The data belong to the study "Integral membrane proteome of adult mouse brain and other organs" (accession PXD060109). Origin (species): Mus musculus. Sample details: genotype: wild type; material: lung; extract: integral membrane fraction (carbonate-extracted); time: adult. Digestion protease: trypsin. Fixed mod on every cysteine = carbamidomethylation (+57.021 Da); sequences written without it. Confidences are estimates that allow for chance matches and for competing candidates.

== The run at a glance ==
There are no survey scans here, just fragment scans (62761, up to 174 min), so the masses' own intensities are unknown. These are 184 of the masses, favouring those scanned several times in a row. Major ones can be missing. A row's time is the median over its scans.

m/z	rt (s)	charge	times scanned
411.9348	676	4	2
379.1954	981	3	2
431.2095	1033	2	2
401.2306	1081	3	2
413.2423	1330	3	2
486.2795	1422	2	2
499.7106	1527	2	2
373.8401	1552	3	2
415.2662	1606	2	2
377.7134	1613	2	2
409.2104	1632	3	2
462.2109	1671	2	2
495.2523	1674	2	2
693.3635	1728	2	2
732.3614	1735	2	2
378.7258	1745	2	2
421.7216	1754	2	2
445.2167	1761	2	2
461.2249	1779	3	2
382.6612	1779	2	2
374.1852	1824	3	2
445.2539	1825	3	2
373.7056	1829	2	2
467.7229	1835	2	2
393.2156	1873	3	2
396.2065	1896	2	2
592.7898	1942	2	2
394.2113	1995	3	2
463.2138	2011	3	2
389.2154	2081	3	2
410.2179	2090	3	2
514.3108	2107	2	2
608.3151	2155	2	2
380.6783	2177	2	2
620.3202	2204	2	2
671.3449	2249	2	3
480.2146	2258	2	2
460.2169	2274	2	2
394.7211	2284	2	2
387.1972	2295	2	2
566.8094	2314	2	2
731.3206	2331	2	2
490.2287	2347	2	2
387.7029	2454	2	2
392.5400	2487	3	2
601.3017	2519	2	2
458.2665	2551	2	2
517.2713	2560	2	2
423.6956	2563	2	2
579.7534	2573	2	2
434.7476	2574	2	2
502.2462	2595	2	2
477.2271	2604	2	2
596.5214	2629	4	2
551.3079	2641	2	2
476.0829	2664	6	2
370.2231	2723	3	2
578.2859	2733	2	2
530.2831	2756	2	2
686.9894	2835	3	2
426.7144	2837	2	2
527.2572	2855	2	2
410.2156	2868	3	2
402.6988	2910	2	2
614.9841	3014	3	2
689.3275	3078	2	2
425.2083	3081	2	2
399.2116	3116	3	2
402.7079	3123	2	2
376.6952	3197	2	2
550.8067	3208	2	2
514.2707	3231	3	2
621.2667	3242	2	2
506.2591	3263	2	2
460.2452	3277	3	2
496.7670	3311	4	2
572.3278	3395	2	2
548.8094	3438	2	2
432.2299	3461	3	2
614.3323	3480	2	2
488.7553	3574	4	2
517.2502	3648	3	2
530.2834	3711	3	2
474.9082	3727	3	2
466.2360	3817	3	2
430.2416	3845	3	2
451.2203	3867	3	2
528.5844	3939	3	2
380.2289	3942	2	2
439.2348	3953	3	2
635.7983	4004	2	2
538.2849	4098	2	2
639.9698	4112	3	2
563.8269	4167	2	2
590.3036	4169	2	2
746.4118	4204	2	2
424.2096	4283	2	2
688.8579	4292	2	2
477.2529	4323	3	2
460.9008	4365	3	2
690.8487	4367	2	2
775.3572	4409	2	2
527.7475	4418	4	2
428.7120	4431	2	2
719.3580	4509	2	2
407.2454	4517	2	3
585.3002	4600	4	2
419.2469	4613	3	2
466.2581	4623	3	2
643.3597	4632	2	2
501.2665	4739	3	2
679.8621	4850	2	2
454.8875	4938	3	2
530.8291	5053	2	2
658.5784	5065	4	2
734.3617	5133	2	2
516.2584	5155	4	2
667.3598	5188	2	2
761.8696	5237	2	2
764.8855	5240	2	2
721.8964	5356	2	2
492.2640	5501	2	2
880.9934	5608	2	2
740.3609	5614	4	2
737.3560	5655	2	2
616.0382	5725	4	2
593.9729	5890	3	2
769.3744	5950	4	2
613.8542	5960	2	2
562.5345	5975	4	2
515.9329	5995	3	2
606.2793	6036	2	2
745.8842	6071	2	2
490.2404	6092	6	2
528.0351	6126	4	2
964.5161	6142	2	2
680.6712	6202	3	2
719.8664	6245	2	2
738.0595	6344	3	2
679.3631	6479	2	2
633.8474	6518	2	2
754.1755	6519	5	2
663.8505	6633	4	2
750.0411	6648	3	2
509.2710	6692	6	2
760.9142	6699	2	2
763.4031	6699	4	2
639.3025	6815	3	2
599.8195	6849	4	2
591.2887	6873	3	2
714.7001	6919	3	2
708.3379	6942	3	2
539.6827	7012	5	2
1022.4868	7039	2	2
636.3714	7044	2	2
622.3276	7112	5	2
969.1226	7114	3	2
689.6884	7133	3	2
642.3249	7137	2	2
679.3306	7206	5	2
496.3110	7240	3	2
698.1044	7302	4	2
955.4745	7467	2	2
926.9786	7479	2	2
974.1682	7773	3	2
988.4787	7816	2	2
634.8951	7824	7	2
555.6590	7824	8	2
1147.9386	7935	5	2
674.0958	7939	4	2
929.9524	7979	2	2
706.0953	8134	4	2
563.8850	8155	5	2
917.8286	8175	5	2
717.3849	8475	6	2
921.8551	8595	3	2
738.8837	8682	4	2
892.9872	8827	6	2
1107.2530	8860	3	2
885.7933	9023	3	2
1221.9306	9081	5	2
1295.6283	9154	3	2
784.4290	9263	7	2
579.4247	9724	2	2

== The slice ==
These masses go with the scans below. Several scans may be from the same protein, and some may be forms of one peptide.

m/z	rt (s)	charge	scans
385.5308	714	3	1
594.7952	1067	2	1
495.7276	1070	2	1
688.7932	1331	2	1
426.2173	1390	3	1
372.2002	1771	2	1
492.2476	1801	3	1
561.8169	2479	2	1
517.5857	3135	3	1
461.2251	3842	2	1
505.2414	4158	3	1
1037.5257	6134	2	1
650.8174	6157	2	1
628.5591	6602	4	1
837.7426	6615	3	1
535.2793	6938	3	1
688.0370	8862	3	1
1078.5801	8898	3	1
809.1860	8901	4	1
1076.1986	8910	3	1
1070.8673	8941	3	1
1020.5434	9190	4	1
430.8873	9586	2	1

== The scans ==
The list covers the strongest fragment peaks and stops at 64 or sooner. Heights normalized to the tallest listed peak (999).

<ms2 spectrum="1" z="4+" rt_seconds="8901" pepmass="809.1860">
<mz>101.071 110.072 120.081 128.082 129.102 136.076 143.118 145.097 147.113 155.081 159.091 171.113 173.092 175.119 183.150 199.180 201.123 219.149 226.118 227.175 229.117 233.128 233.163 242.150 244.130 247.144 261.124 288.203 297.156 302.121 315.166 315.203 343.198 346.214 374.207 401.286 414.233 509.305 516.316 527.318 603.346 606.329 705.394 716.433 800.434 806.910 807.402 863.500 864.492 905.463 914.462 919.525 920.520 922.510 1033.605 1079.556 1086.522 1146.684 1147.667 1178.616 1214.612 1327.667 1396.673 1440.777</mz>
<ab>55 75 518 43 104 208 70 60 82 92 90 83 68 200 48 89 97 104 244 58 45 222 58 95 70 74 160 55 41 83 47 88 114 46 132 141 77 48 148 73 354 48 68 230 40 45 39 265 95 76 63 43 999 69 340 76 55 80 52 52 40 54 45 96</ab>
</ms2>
Assignments:
  175.119 y1 +R
  288.203 y2 +I
  401.286 y3 +L
  516.316 y4 +D
  603.346 y5 +S
  716.433 y6 +I
  863.500 y7 +F
  920.520 y8 +G
  1033.605 y9 +I
  1146.684 y10 +L
  173.092 b2 +AT
  244.130 b3 +A
  343.198 b4 +V
  414.233 b5 +A
  527.318 b6 +L
  1214.612 b12
  1440.777 b14 +LL
  806.910 b16++ +GD
  914.462 b19++ +AGS
  155.081 b2-H2O
  226.118 b3-H2O
  509.305 b6-H2O
  905.463 b19-H2O++
  145.097 a2
  315.203 a4
  143.118 int. AV-CO
  171.113 int. AV
  199.180 int. LL-CO
  201.123 int. IS
  227.175 int. LL
  229.117 int. DL
  233.128 int. PY-CO
  242.150 int. LQ
  261.124 int. PY
  374.207 int. PYL
  101.071 Q immonium
  110.072 H immonium
  120.081 F immonium
  136.076 Y immonium
Rank 1: ATAVALQSFTSHLLGDAGSPYLIGFISDLIR - high
Protein: Sphingosine-1-phosphate transporter SPNS2 (Spns2, Q91VM4)

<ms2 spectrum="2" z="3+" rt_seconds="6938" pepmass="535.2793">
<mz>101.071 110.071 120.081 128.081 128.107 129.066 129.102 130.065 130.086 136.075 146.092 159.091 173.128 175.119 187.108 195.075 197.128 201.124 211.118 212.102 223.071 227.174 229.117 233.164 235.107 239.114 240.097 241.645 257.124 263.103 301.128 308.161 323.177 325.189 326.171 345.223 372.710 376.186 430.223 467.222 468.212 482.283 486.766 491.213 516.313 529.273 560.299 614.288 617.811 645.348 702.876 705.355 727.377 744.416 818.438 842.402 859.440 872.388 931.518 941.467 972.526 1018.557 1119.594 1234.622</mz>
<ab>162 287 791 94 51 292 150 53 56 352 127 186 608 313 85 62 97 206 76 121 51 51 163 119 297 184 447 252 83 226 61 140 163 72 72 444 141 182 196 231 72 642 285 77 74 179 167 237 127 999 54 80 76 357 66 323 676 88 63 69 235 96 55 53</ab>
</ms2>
Assignments:
  175.119 y1 +R
  345.223 y3 +GL
  482.283 y4 +H
  241.645 y4++
  645.348 y5 +Y
  323.177 y5++
  744.416 y6 +V
  372.710 y6++
  859.440 y7 +D
  430.223 y7++
  972.526 y8 +L
  486.766 y8++
  1119.594 y9 +F
  560.299 y9++
  1234.622 y10 +D
  617.811 y10++
  257.124 b2 +QQ
  239.114 b2-H2O
  240.097 b2-NH3
  467.222 b4-H2O
  468.212 b4-NH3
  614.288 b5-H2O
  727.377 b6-H2O
  842.402 b7-H2O
  941.467 b8-H2O
  101.071 a1
  529.273 precursor-H2O+++
  201.124 int. ID-CO
  229.117 int. ID
  235.107 int. DF-CO
  263.103 int. DF
  301.128 int. YH
  376.186 int. IDF
  491.213 int. DFLD
  110.071 H immonium
  120.081 F immonium
  136.075 Y immonium
Rank 1: QQIDFLDVYHGLR - high
Protein: LETM1 domain-containing protein 1 (Letmd1, Q924L1)

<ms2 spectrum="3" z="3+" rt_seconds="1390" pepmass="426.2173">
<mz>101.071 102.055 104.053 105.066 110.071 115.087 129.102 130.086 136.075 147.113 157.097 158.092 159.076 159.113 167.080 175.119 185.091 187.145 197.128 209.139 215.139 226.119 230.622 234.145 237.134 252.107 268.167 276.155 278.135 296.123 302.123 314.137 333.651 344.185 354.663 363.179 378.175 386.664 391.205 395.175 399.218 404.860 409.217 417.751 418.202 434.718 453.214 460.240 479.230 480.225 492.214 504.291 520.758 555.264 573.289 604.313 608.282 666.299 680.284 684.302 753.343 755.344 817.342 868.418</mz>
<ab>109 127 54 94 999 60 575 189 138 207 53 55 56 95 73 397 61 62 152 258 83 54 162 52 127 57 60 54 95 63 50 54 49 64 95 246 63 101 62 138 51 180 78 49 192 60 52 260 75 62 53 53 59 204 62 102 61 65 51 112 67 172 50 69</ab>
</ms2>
Assignments:
  175.119 y1 +R
  418.202 y3 +QD
  555.264 y4 +H
  278.135 y4++
  684.302 y5 +E
  755.344 y6 +A
  378.175 y6++
  868.418 y7 +L
  434.718 y7++
  520.758 y9++ +AT
  237.134 b2 +HV
  409.217 b4 +AT
  158.092 y1-NH3
  666.299 y5-H2O
  333.651 y5-H2O++
  391.205 b4-H2O
  504.291 b5-H2O
  209.139 a2
  187.145 int. TL-CO
  197.128 int. TL-H2O
  215.139 int. TL
  101.071 Q immonium
  102.055 E immonium
  110.071 H immonium
Rank 1: HVATLAEHQDR - high
Protein: Cannabinoid receptor 2 (Cnr2, P47936)

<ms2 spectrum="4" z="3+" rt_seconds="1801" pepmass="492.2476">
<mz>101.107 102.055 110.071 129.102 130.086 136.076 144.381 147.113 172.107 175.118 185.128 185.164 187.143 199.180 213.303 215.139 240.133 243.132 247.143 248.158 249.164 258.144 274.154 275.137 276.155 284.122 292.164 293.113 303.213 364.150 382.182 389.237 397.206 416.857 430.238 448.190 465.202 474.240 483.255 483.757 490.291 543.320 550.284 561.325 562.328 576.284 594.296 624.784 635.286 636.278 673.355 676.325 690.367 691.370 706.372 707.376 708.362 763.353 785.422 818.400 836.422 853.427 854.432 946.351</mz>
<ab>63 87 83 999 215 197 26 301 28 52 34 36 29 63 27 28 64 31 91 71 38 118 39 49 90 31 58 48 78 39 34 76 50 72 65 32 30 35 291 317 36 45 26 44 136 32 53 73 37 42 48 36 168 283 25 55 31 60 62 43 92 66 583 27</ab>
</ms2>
Assignments: nothing assigned
Rank 1: no confident match

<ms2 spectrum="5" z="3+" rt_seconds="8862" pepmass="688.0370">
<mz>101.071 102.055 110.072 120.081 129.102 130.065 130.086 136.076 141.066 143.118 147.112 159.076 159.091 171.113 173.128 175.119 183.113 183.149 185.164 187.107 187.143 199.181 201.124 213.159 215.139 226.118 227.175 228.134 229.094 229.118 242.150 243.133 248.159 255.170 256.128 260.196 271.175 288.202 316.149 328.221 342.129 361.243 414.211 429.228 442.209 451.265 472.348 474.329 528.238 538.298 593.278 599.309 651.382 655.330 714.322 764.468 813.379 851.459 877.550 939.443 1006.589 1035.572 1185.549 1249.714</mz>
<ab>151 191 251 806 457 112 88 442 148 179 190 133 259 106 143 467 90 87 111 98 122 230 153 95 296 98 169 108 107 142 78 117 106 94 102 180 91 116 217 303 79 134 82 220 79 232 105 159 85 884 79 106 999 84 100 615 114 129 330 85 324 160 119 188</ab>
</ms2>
Assignments:
  175.119 y1 +R
  288.202 y2 +L
  451.265 y3 +Y
  538.298 y4 +S
  651.382 y5 +L
  764.468 y6 +L
  877.550 y7 +I
  1006.589 y8 +E
  1249.714 y11 +GSV
  159.076 b2 +GT
  528.238 b6
  714.322 b7 +W
  813.379 b8 +V
  1185.549 b12
  271.175 y2-NH3
  141.066 b2-H2O
  173.128 int. LS-CO
  183.113 int. LS-H2O
  187.107 int. SV
  199.181 int. IL-CO
  201.124 int. LS
  215.139 int. EI-CO
  227.175 int. IL
  229.118 int. VE
  243.133 int. EI
  256.128 int. PSA
  316.149 int. SVE
  414.211 int. AWVG
  442.209 int. PSAW
  102.055 E immonium
  136.076 Y immonium
  159.091 W immonium
Rank 1: GTNPSAWVGSVEILLSYLR - high
Protein: Protein-glutamine gamma-glutamyltransferase K (Tgm1, Q9JLF6)

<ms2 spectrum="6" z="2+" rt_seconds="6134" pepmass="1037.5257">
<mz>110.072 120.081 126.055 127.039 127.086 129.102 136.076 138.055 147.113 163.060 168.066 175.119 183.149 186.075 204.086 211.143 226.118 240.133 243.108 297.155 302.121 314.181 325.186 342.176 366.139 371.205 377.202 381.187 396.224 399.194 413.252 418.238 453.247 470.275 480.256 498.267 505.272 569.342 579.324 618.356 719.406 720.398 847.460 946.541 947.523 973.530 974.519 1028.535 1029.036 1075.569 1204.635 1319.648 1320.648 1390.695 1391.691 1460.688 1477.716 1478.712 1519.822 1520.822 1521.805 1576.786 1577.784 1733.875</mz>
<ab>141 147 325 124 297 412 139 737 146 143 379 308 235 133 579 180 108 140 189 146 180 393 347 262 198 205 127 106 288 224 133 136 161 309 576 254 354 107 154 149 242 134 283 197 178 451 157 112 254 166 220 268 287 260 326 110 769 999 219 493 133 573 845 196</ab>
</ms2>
Assignments:
  175.119 y1 +R
  418.238 y4 +GSV
  505.272 y5 +S
  618.356 y6 +L
  719.406 y7 +T
  847.460 y8 +Q
  946.541 y9 +V
  1075.569 y10 +E
  1204.635 y11 +E
  1319.648 y12 +D
  1390.695 y13 +A
  1477.716 y14 +S
  1576.786 y15 +V
  342.176 b5
  399.194 b6 +G
  498.267 b7 +V
  1460.688 y14-NH3
  381.187 b6-H2O
  480.256 b7-H2O
  579.324 b8-H2O
  129.102 a2
  314.181 a5
  371.205 a6
  470.275 a7
  1028.535 precursor-H2O++
  243.108 int. GGAG
  1029.036 precursor-H2O++ M+1
  1320.648 y12 M+1
  1391.691 y13 M+1
  1478.712 y14 M+1
  1577.784 y15 M+1
Rank 1: GVGGAGVVSADEEVQTLSGSVR - high
Protein: Sphingosine-1-phosphate transporter SPNS2 (Spns2, Q91VM4)

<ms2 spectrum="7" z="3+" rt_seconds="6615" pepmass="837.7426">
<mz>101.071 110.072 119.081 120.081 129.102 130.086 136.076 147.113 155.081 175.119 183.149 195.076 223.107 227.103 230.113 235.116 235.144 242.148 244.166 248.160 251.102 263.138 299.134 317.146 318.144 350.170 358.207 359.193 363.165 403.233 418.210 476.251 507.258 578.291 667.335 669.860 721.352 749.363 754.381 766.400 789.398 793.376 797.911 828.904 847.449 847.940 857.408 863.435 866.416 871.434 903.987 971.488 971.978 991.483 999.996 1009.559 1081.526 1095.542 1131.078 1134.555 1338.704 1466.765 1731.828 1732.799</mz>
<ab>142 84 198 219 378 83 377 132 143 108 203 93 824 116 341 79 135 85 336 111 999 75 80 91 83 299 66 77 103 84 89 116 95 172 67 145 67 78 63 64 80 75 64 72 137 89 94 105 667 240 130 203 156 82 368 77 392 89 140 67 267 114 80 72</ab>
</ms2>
Assignments:
  147.113 y1 +K
  248.160 y2 +T
  507.258 y4 +MQ
  578.291 y5 +A
  863.435 y7 +WV
  749.363 y12++
  1731.828 y14 +PH
  866.416 y14++
  971.488 y16++ +PI
  999.996 y17++ +G
  1081.526 y18++ +Y
  721.352 y18+++
  754.381 y19+++ +V
  251.102 b2 +SY
  350.170 b3 +V
  129.102 y1-H2O
  130.086 y1-NH3
  358.207 y3-H2O
  359.193 y3-NH3
  857.408 y14-H2O++
  991.483 y17-NH3++
  223.107 a2
  155.081 int. GP
  230.113 int. QT
  235.144 int. YV-CO
  263.138 int. YV
  318.144 int. YGP
  101.071 Q immonium
  110.072 H immonium
  120.081 F immonium
  136.076 Y immonium
Rank 1: SYVYGPIPHTFDRDWVAMQTK - high
Protein: Cytochrome c oxidase subunit 4 isoform 1, mitochondrial (Cox4i1, P19783)

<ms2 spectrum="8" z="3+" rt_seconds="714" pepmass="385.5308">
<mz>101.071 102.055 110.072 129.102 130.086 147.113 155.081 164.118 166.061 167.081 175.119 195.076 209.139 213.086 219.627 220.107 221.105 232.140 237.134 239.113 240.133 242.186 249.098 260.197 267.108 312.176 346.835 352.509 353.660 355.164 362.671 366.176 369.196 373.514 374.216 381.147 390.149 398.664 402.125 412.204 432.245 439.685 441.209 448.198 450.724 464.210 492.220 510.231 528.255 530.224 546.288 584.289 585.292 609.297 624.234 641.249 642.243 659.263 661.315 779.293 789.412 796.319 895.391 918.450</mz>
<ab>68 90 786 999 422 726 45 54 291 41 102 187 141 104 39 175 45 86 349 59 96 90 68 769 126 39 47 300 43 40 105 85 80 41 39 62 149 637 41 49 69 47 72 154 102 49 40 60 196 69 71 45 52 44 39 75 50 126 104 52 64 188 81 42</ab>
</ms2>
Assignments:
  147.113 y1 +K
  260.197 y2 +I
  432.245 y4 +GD
  546.288 y5 +N
  661.315 y6 +D
  789.412 y7 +K
  918.450 y8 +E
  528.255 y9++ +H
  352.509 y9+++
  237.134 b2 +VH
  366.176 b3 +E
  609.297 b5 +KD
  895.391 b8 +NGD
  448.198 b8++
  129.102 y1-H2O
  130.086 y1-NH3
  242.186 y2-H2O
  450.724 y8-H2O++
  353.660 b6-NH3++
  439.685 b8-NH3++
  209.139 a2
  239.113 int. HE-CO
  249.098 int. HE-H2O
  267.108 int. HE
  402.125 int. DNGD
  510.231 int. HEKD
  102.055 E immonium
  110.072 H immonium
Rank 1: VHEKDNGDIK - high
Protein: Signal peptidase complex catalytic subunit SEC11C (Sec11c, Q9D8V7)

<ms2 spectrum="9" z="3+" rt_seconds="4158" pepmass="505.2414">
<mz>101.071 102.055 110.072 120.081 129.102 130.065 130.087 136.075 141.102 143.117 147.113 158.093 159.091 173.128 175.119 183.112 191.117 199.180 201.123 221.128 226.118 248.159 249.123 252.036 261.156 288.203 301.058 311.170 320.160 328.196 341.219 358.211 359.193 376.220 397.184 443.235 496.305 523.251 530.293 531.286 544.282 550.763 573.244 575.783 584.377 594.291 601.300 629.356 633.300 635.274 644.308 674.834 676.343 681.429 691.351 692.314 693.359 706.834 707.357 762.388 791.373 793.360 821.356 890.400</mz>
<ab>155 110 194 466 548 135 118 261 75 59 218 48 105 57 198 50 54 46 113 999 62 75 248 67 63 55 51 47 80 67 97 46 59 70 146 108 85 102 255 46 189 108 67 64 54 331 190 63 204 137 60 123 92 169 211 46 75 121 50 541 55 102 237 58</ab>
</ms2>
Assignments:
  147.113 y1 +K
  248.159 y2 +T
  376.220 y3 +Q
  523.251 y4 +M(ox)
  594.291 y5 +A
  693.359 y6 +V
  575.783 y9++ +RDW
  633.300 y10++ +D
  706.834 y11++ +F
  249.123 b2 +TF
  635.274 b5 +DRD
  821.356 b6 +W
  129.102 y1-H2O
  130.087 y1-NH3
  358.211 y3-H2O
  359.193 y3-NH3
  530.293 y5-CH4SO
  601.300 y10-CH4SO++
  674.834 y11-CH4SO++
  221.128 a2
  793.360 a6
  573.244 int. DRDW
  101.071 Q immonium
  120.081 F immonium
  159.091 W immonium
Rank 1: TFDRDWVAM(ox)QTK - high
Protein: Cytochrome c oxidase subunit 4 isoform 1, mitochondrial (Cox4i1, P19783)

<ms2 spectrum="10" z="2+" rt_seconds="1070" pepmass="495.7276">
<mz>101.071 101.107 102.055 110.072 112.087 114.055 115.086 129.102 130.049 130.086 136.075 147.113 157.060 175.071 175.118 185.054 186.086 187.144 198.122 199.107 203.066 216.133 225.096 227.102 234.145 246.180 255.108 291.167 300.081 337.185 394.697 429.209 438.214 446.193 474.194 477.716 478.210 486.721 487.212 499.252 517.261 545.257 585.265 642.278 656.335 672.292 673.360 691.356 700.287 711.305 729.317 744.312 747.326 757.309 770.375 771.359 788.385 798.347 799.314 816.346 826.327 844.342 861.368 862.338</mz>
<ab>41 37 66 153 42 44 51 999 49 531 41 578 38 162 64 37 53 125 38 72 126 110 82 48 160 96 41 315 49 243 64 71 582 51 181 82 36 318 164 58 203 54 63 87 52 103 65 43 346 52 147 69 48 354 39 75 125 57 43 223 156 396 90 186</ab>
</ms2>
Assignments:
  147.113 y1 +K
  234.145 y2 +S
  291.167 y3 +G
  517.261 y5 +PE
  673.360 y6 +R
  337.185 y6++
  788.385 y7 +D
  394.697 y7++
  438.214 y8++ +S
  203.066 b2 +DS
  474.194 b4 +DR
  700.287 b6 +PE
  757.309 b7 +G
  844.342 b8 +S
  129.102 y1-H2O
  130.086 y1-NH3
  216.133 y2-H2O
  499.252 y5-H2O
  656.335 y6-NH3
  770.375 y7-H2O
  771.359 y7-NH3
  429.209 y8-H2O++
  185.054 b2-H2O
  300.081 b3-H2O
  826.327 b8-H2O
  175.071 a2
  672.292 a6
  729.317 a7
  816.346 a8
  486.721 precursor-H2O++
  487.212 precursor-NH3++
  199.107 int. PE-CO
  227.102 int. PE
  101.107 K immonium
  102.055 E immonium
  112.087 R-NH3 immonium
Rank 1: DSDRPEGSK - high
Protein: Cadherin-13 (Cdh13, Q9WTR5)

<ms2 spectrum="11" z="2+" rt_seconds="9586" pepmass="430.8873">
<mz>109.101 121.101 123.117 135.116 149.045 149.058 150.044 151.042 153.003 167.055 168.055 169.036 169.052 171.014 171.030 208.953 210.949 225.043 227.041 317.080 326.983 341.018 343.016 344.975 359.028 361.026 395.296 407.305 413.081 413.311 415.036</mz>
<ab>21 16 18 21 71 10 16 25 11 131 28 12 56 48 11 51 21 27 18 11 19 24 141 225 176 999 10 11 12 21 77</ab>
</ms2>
Assignments: nothing assigned
Rank 1: no confident match

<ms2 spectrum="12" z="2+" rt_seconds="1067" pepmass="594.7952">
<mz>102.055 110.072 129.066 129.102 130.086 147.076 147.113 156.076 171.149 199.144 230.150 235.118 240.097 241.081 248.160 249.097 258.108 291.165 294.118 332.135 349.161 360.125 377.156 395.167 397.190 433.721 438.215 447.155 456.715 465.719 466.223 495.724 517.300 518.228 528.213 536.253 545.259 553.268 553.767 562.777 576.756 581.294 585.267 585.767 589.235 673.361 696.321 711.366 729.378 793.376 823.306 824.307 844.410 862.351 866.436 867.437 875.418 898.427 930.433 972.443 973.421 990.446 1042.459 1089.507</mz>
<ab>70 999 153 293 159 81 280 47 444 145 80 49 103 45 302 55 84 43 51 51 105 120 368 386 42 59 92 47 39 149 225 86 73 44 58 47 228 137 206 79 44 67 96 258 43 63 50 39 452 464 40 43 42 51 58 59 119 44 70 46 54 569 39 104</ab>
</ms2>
Against scan 10, the neutral mass is about 198.14 Da heavier. The peaks in common include scan 10's y1, y3, y6 and y8++. Shifted by that mass: scan 10's b6 to 898.427 (b8 here).
Assignments:
  147.113 y1 +K
  291.165 y3 +GS
  673.361 y6 +RPE
  875.418 y8 +SD
  438.215 y8++
  990.446 y9 +D
  495.724 y9++
  1089.507 y10 +V
  545.259 y10++
  199.144 b2 +VV
  898.427 b8
  129.102 y1-H2O
  130.086 y1-NH3
  972.443 y9-H2O
  973.421 y9-NH3
  536.253 y10-H2O++
  171.149 a2
  102.055 E immonium
Rank 1: VVDSDRPEGSK - high
Protein: Cadherin-13 (Cdh13, Q9WTR5)
Further peaks fit a co-eluting peptide: EQHPDM(ox)SVTK (2+, m/z 594.27): y2 248.160, b2 258.108, b3 395.167, y5 581.294, y6 696.321, y7 793.376, y8 930.433

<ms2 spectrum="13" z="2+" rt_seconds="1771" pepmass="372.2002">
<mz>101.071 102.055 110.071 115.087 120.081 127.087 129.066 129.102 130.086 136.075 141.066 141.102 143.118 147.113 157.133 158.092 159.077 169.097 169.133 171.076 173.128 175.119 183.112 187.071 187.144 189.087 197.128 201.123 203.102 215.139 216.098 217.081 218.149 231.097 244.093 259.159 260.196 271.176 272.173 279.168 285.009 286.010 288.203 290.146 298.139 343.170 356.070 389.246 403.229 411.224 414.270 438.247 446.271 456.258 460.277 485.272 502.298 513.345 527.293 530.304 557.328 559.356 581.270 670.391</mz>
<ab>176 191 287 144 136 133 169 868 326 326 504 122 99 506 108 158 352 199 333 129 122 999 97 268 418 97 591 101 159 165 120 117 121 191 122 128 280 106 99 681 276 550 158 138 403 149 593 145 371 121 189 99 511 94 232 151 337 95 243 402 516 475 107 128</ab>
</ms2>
Assignments:
  147.113 y1 +K
  260.196 y2 +L
  460.277 y4 +AE
  557.328 y5 +P
  279.168 y5++
  187.071 b2 +AD
  129.102 y1-H2O
  130.086 y1-NH3
  159.077 a2
  102.055 E immonium
Rank 1: ADPAELK - fairly high
Protein: Electrogenic aspartate/glutamate antiporter SLC25A13, mitochondrial (Slc25a13, Q9QXX4)

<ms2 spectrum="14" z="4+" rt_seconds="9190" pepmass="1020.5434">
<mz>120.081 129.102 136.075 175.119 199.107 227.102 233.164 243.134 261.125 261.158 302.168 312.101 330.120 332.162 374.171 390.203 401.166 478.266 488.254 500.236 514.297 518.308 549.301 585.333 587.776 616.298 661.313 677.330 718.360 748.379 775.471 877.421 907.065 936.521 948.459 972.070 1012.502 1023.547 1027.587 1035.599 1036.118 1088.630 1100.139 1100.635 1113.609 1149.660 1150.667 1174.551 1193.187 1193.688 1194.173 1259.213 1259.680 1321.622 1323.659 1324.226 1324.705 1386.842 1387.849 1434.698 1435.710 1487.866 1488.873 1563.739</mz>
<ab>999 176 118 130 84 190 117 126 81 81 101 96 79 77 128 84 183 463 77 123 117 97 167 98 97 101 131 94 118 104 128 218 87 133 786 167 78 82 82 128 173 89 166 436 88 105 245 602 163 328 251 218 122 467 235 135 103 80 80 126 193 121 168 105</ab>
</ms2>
Assignments:
  478.266 y4
  549.301 y5 +A
  775.471 y7 +LL
  1088.630 y10 +VVD
  1386.842 y13 +GIK
  1487.866 y14 +T
  907.065 y17++ +ILV
  1035.599 y19++ +QE
  1100.139 y20++ +E
  1149.660 y21++ +V
  1193.187 y22++ +S
  677.330 b6
  748.379 b7 +A
  877.421 b8 +E
  948.459 b9 +A
  1174.551 b11 +PE
  587.776 b11++
  1321.622 b12 +F
  661.313 b12++
  1434.698 b13 +I
  1563.739 b14 +E
  129.102 y1-H2O
  199.107 int. PE-CO
  227.102 int. PE
  233.164 int. FI-CO
  243.134 int. IE
  261.125 int. PY
  261.158 int. FI
  332.162 int. APY
  374.171 int. PEF
  390.203 int. EFI
  500.236 int. EQEI
  616.298 int. PEFIE
  120.081 F immonium
  136.075 Y immonium
  1193.688 y22++ M+1
  1387.849 y13 M+1
  1435.710 b13 M+1
  1488.873 y14 M+1
Rank 1: (pyro)-QFAPIHAEAPEFIEMSVEQEILVTGIKVVDLLAPYAK - high
Protein: ATP synthase F(1) complex catalytic subunit beta, mitochondrial (Atp5f1b, P56480)

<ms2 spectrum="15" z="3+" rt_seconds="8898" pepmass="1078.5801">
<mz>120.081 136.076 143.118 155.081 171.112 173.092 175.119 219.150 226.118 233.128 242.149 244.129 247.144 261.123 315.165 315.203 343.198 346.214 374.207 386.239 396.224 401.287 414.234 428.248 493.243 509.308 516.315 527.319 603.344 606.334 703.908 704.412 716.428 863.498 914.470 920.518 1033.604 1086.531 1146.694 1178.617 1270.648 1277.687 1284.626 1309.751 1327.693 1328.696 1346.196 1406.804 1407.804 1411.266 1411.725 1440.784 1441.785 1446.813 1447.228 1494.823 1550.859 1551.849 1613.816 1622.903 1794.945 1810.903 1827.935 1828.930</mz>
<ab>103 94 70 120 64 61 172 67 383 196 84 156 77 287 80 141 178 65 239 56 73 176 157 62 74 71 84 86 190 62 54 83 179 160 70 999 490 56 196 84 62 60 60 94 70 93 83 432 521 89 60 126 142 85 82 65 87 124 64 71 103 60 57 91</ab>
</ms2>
The same neutral mass as scan 1, in a different charge state and at about the same time. The peaks in common include that scan's y3, y4, y5, y6, y7, y8, y9 and y10.
Assignments:
  175.119 y1 +R
  401.287 y3 +LI
  516.315 y4 +D
  603.344 y5 +S
  716.428 y6 +I
  863.498 y7 +F
  920.518 y8 +G
  1033.604 y9 +I
  1146.694 y10 +L
  1309.751 y11 +Y
  1406.804 y12 +P
  703.908 y12++
  1550.859 y14 +GS
  173.092 b2 +AT
  244.129 b3 +A
  343.198 b4 +V
  414.234 b5 +A
  527.319 b6 +L
  1327.693 b13
  1440.784 b14 +L
  1827.935 b19
  914.470 b19++
  155.081 b2-H2O
  226.118 b3-H2O
  396.224 b5-H2O
  509.308 b6-H2O
  1810.903 b19-NH3
  315.203 a4
  386.239 a5
  143.118 int. AV-CO
  171.112 int. AV
  233.128 int. PY-CO
  242.149 int. LQ
  261.123 int. PY
  374.207 int. PYL
  120.081 F immonium
  136.076 Y immonium
  704.412 y12++ M+1
  1328.696 b13 M+1
  1407.804 y12 M+1
  1441.785 b14 M+1
  1828.930 b19 M+1
Rank 1: ATAVALQSFTSHLLGDAGSPYLIGFISDLIR - high
Protein: Sphingosine-1-phosphate transporter SPNS2 (Spns2, Q91VM4)

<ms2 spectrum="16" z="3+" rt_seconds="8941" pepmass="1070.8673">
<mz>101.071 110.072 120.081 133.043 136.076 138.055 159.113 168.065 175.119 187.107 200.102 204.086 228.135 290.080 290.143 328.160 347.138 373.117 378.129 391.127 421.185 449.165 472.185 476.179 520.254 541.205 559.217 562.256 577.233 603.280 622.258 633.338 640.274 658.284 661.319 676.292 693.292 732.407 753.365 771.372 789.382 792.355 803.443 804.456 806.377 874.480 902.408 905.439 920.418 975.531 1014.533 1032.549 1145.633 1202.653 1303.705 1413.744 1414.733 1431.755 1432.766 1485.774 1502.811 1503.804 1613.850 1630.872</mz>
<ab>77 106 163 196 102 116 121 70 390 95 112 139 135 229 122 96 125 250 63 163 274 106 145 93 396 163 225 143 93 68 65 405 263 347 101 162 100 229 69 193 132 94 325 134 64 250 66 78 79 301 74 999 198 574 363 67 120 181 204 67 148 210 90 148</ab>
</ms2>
Assignments:
  175.119 y1 +R
  290.143 y2 +D
  421.185 y3 +M
  520.254 y4 +V
  633.338 y5 +I
  732.407 y6 +V
  803.443 y7 +A
  874.480 y8 +A
  975.531 y9 +T
  1032.549 y10 +G
  1145.633 y11 +L
  1202.653 y12 +G
  1303.705 y13 +T
  1431.755 y14 +Q
  1502.811 y15 +A
  1630.872 y16 +Q
  187.107 b2 +SV
  347.138 b3 +C
  476.179 b4 +E
  577.233 b5 +T
  676.292 b6 +V
  789.382 b7 +L
  920.418 b8 +M
  1014.533 y10-H2O
  1413.744 y14-H2O
  1414.733 y14-NH3
  1485.774 y15-NH3
  559.217 b5-H2O
  658.284 b6-H2O
  771.372 b7-H2O
  902.408 b8-H2O
  159.113 a2
  200.102 int. QA
  228.135 int. VQ
  290.080 int. CE
  328.160 int. QAQ
  373.117 int. CET-H2O
  378.129 int. DFD
  391.127 int. CET
  449.165 int. DFDA
  101.071 Q immonium
  120.081 F immonium
  133.043 C(cam) immonium
  1432.766 y14 M+1
  1503.804 y15 M+1
Rank 1: SVCETVLMDFDALVQAQTGLGTAAVIVMDR - high
Protein: NADH dehydrogenase [ubiquinone] flavoprotein 1, mitochondrial (Ndufv1, Q91YT0)

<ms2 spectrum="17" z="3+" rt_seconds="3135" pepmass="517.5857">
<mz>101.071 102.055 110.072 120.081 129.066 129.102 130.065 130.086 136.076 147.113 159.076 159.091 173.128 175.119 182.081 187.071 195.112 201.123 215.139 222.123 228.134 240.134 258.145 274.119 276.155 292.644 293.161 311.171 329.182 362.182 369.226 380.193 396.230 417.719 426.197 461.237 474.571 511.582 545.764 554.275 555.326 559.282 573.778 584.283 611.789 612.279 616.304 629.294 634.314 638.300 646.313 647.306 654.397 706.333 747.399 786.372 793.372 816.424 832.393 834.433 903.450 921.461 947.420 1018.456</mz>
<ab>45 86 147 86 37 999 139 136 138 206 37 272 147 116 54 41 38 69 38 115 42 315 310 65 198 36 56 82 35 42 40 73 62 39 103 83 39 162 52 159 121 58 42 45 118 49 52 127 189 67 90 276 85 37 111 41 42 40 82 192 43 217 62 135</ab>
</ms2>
Assignments:
  147.113 y1 +K
  276.155 y2 +E
  634.314 y5 +SRD
  747.399 y6 +L
  834.433 y7 +S
  417.719 y7++
  921.461 y8 +S
  461.237 y8++
  554.275 y9++ +W
  611.789 y10++ +D
  647.306 y11++ +A
  474.571 y12+++ +K
  258.145 b2 +EK
  329.182 b3 +A
  638.300 b11++
  129.102 y1-H2O
  130.086 y1-NH3
  616.304 y5-H2O
  816.424 y7-H2O
  903.450 y8-H2O
  545.764 y9-NH3++
  240.134 b2-H2O
  311.171 b3-H2O
  426.197 b4-H2O
  612.279 b5-H2O
  629.294 b11-H2O++
  102.055 a1
  511.582 precursor-H2O+++
  159.076 int. AD-CO
  173.128 int. SL-CO
  187.071 int. AD
  201.123 int. SL
  274.119 int. WS
  159.091 W immonium
Rank 1: EKADWSSLSRDEK - high
Protein: Cytochrome c oxidase subunit 4 isoform 1, mitochondrial (Cox4i1, P19783)

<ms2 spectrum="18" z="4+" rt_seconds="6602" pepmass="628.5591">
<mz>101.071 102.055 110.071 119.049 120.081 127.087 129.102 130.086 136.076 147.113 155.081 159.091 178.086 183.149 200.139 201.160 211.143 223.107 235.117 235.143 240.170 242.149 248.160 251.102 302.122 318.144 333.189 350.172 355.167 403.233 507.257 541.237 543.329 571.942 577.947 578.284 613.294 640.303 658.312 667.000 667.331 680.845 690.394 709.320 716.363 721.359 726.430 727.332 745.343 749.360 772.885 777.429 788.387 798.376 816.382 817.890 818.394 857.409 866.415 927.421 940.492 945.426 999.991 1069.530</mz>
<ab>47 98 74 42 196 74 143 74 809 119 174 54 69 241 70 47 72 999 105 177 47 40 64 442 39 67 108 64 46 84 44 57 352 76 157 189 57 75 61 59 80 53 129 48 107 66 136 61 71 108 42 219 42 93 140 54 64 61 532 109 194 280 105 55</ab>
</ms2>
The same neutral mass as scan 7, in a different charge state and at about the same time. Recurring here: scan 7's b3, y1, y2, y4, y12++, y14++, y17++ and y18+++.
Assignments:
  147.113 y1 +K
  248.160 y2 +T
  507.257 y4 +MQ
  749.360 y12++
  817.890 y13++ +H
  866.415 y14++ +P
  577.947 y14+++
  999.991 y17++ +GPI
  667.000 y17+++
  721.359 y18+++ +Y
  251.102 b2 +SY
  350.172 b3 +V
  129.102 y1-H2O
  130.086 y1-NH3
  857.409 y14-H2O++
  816.382 b14-NH3++
  223.107 a2
  127.087 int. GP-CO
  155.081 int. GP
  183.149 int. PI-CO
  211.143 int. PI
  235.117 int. PH
  318.144 int. YGP
  101.071 Q immonium
  110.071 H immonium
  120.081 F immonium
  136.076 Y immonium
  159.091 W immonium
  578.284 y14+++ M+1
  667.331 y17+++ M+1
  818.394 y13++ M+1
Rank 1: SYVYGPIPHTFDRDWVAMQTK - fairly high
Protein: Cytochrome c oxidase subunit 4 isoform 1, mitochondrial (Cox4i1, P19783)
Further peaks fit a co-eluting peptide: ETDRGVSAEYSFPLWK (3+, m/z 628.98): y2 333.189, y4 543.329, b6 658.312, y5 690.394, b7 745.343, y6 777.429, y7 940.492, b9 945.426, y8 1069.530

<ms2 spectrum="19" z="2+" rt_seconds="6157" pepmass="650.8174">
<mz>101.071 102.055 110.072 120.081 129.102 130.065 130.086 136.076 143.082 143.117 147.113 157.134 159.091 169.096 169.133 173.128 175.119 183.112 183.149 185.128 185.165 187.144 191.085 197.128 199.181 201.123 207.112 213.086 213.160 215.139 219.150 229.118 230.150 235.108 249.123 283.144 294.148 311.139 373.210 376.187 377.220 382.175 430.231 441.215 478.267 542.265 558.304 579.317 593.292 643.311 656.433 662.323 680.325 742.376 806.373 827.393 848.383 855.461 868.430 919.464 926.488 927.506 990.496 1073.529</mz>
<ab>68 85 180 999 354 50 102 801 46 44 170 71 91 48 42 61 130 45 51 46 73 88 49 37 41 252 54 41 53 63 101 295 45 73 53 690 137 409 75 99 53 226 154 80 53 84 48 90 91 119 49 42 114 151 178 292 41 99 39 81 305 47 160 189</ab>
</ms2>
Assignments:
  147.113 y1 +K
  294.148 y2 +M(ox)
  441.215 y3 +F
  542.265 y4 +T
  643.311 y5 +T
  806.373 y6 +Y
  919.464 y7 +L
  990.496 y8 +A
  311.139 b2 +FY
  382.175 b3 +A
  129.102 y1-H2O
  130.086 y1-NH3
  230.150 y2-CH4SO
  377.220 y3-CH4SO
  478.267 y4-CH4SO
  579.317 y5-CH4SO
  742.376 y6-CH4SO
  855.461 y7-CH4SO
  283.144 a2
  157.134 int. AL-CO
  185.128 int. AL
  207.112 int. YA-CO
  235.108 int. YA
  249.123 int. TF
  120.081 F immonium
  136.076 Y immonium
Rank 1: FYALYTTFM(ox)K - high
Protein: LETM1 domain-containing protein 1 (Letmd1, Q924L1)

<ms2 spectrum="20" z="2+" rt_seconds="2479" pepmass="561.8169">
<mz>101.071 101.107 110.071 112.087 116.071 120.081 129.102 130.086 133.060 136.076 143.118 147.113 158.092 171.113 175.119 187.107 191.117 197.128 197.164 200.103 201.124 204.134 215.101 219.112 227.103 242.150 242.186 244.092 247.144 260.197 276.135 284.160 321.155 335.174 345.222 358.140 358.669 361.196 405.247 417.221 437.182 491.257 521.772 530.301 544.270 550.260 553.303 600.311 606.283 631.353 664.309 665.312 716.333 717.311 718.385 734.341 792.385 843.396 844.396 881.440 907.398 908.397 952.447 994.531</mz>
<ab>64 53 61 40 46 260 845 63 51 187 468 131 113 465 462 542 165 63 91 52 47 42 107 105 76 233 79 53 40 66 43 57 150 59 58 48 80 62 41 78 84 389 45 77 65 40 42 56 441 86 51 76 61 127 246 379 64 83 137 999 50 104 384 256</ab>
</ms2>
Assignments:
  175.119 y1 +R
  417.221 y4 +AGN
  530.301 y5 +L
  631.353 y6 +T
  718.385 y7 +S
  881.440 y8 +Y
  994.531 y9 +I
  242.186 b2 +KI
  405.247 b3 +Y
  158.092 y1-NH3
  101.107 a1
  553.303 precursor-NH3++
  242.150 int. LAG
  112.087 R-NH3 immonium
  136.076 Y immonium
Rank 1: KIYSTLAGNR - high
Protein: Electrogenic aspartate/glutamate antiporter SLC25A13, mitochondrial (Slc25a13, Q9QXX4)

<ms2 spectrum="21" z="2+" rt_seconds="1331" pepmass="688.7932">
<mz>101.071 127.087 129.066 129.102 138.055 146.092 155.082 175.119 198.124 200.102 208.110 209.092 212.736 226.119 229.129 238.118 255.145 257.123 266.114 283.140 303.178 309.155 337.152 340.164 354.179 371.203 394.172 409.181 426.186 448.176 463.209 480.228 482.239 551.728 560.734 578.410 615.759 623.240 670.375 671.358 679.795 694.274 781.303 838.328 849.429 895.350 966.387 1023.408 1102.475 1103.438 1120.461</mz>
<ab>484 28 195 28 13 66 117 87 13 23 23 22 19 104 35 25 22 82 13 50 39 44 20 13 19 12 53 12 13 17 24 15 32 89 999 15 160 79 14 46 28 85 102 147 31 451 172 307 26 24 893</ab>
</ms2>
Assignments:
  175.119 y1 +R
  303.178 y3 +GA
  463.209 y4 +C
  623.240 y5 +C
  694.274 y6 +A
  781.303 y7 +S
  838.328 y8 +G
  895.350 y9 +G
  448.176 y9++
  966.387 y10 +A
  1023.408 y11 +G
  1120.461 y12 +P
  560.734 y12++
  129.066 b2 +GA
  257.123 b3 +Q
  354.179 b4 +P
  482.239 b6 +GA
  1103.438 y12-NH3
  551.728 y12-H2O++
  615.759 y13-H2O++
  337.152 b4-NH3
  394.172 b5-NH3
  101.071 a2
  229.129 a3
  679.795 precursor-H2O++
  127.087 int. PG-CO
  155.082 int. PG
  198.124 int. QP-CO
  200.102 int. AQ
  226.119 int. QP
  283.140 int. QPG
  340.164 int. PGAGG
Rank 1: GAQPGAGGSACCGAR - high
Protein: Sphingosine-1-phosphate transporter SPNS2 (Spns2, Q91VM4)

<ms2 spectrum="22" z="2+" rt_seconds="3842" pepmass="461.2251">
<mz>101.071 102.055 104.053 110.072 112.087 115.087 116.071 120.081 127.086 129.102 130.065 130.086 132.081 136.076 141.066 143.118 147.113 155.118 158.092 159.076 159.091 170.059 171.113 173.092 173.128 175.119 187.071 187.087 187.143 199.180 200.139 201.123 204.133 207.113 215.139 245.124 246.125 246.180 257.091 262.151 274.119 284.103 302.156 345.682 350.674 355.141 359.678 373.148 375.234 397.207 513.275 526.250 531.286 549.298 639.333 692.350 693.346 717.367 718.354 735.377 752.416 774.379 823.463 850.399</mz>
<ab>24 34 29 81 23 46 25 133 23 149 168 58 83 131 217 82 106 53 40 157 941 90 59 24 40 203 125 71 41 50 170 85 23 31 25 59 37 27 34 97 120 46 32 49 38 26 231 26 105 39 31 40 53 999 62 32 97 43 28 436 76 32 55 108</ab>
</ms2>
Assignments:
  175.119 y1 +R
  262.151 y2 +S
  375.234 y3 +L
  549.298 y5 +SS
  735.377 y6 +W
  850.399 y7 +D
  187.071 b2 +AD
  373.148 b3 +W
  158.092 y1-NH3
  245.124 y2-NH3
  531.286 y5-H2O
  717.367 y6-H2O
  718.354 y6-NH3
  359.678 y6-NH3++
  355.141 b3-H2O
  159.076 a2
  173.128 int. SL-CO
  201.123 int. SL
  246.125 int. WS-CO
  274.119 int. WS
  112.087 R-NH3 immonium
  159.091 W immonium
Rank 1: ADWSSLSR - high
Protein: Cytochrome c oxidase subunit 4 isoform 1, mitochondrial (Cox4i1, P19783)
Further peaks fit a co-eluting peptide: VAIIESYK (2+, m/z 461.77): y1 147.113, b2 171.113, y3 397.207, y4 526.250, y5 639.333, y6 752.416

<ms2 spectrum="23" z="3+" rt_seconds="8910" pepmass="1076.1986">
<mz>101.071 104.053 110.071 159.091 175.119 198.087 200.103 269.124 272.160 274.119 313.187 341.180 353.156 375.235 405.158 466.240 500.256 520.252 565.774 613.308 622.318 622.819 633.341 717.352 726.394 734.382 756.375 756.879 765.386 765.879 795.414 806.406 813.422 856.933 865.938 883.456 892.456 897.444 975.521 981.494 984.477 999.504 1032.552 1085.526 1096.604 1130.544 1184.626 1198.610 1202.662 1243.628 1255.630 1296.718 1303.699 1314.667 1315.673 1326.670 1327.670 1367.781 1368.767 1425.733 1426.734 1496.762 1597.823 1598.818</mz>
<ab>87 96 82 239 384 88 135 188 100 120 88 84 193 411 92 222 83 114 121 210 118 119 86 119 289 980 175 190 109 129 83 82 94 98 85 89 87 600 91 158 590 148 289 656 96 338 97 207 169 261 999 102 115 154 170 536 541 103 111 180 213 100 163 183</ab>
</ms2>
Against scan 16, the neutral mass is about 15.99 Da heavier. The peaks in common include scan 16's y1, y4, y5, y9, y10, y12 and y13.
Assignments:
  175.119 y1 +R
  520.252 y4 +VMD
  633.341 y5 +I
  975.521 y9
  1032.552 y10 +G
  1202.662 y12 +GL
  1303.699 y13 +T
  1184.626 y12-H2O
  101.071 Q immonium
  104.053 M immonium
Rank 1: SVCETVLM(ox)DFDALVQAQTGLGTAAVIVMDR - low
Protein: NADH dehydrogenase [ubiquinone] flavoprotein 1, mitochondrial (Ndufv1, Q91YT0), if the peptide is right

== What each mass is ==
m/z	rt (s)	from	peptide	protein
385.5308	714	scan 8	VHEKDNGDIK	Sec11c
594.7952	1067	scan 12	VVDSDRPEGSK	Cdh13
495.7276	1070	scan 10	DSDRPEGSK	Cdh13
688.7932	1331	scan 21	GAQPGAGGSACCGAR	Spns2
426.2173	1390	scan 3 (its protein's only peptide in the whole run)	HVATLAEHQDR	Cnr2 (rests on one peptide)
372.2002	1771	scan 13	ADPAELK	Slc25a13
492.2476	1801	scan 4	unknown	-
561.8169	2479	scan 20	KIYSTLAGNR	Slc25a13
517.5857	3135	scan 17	EKADWSSLSRDEK	Cox4i1
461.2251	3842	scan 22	ADWSSLSR	Cox4i1
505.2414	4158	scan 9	TFDRDWVAM(ox)QTK	Cox4i1
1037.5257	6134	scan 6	GVGGAGVVSADEEVQTLSGSVR	Spns2
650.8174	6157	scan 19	FYALYTTFM(ox)K	Letmd1
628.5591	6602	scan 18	SYVYGPIPHTFDRDWVAMQTK	Cox4i1
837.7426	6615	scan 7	SYVYGPIPHTFDRDWVAMQTK	Cox4i1
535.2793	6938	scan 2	QQIDFLDVYHGLR	Letmd1
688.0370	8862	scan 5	GTNPSAWVGSVEILLSYLR	Tgm1
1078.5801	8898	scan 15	ATAVALQSFTSHLLGDAGSPYLIGFISDLIR	Spns2
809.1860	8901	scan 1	ATAVALQSFTSHLLGDAGSPYLIGFISDLIR	Spns2
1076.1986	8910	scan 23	SVCETVLM(ox)DFDALVQAQTGLGTAAVIVMDR (uncertain)	Ndufv1, if the peptide is right
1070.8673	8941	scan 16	SVCETVLMDFDALVQAQTGLGTAAVIVMDR	Ndufv1
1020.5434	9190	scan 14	(pyro)-QFAPIHAEAPEFIEMSVEQEILVTGIKVVDLLAPYAK	Atp5f1b
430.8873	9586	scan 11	unknown	-

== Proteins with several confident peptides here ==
- Scans 1, 6, 15 and 21: 3 peptides of Sphingosine-1-phosphate transporter SPNS2 (Spns2, Q91VM4). These scans cover residues 29-65 and 457-487 of its 549 residues.
- Scans 2 and 19: 2 peptides of LETM1 domain-containing protein 1 (Letmd1, Q924L1). These scans cover residues 82-91 and 175-187 of its 360 residues.
- Scans 7, 9, 17, 18 and 22: 4 peptides of Cytochrome c oxidase subunit 4 isoform 1, mitochondrial (Cox4i1, P19783). These scans cover residues 66-78 and 123-143 of its 169 residues.
- Scans 10 and 12: 2 peptides of Cadherin-13 (Cdh13, Q9WTR5). These scans cover residues 162-172 of its 714 residues.
- Scans 13 and 20: 2 peptides of Electrogenic aspartate/glutamate antiporter SLC25A13, mitochondrial (Slc25a13, Q9QXX4). These scans cover residues 12-18 and 235-244 of its 676 residues.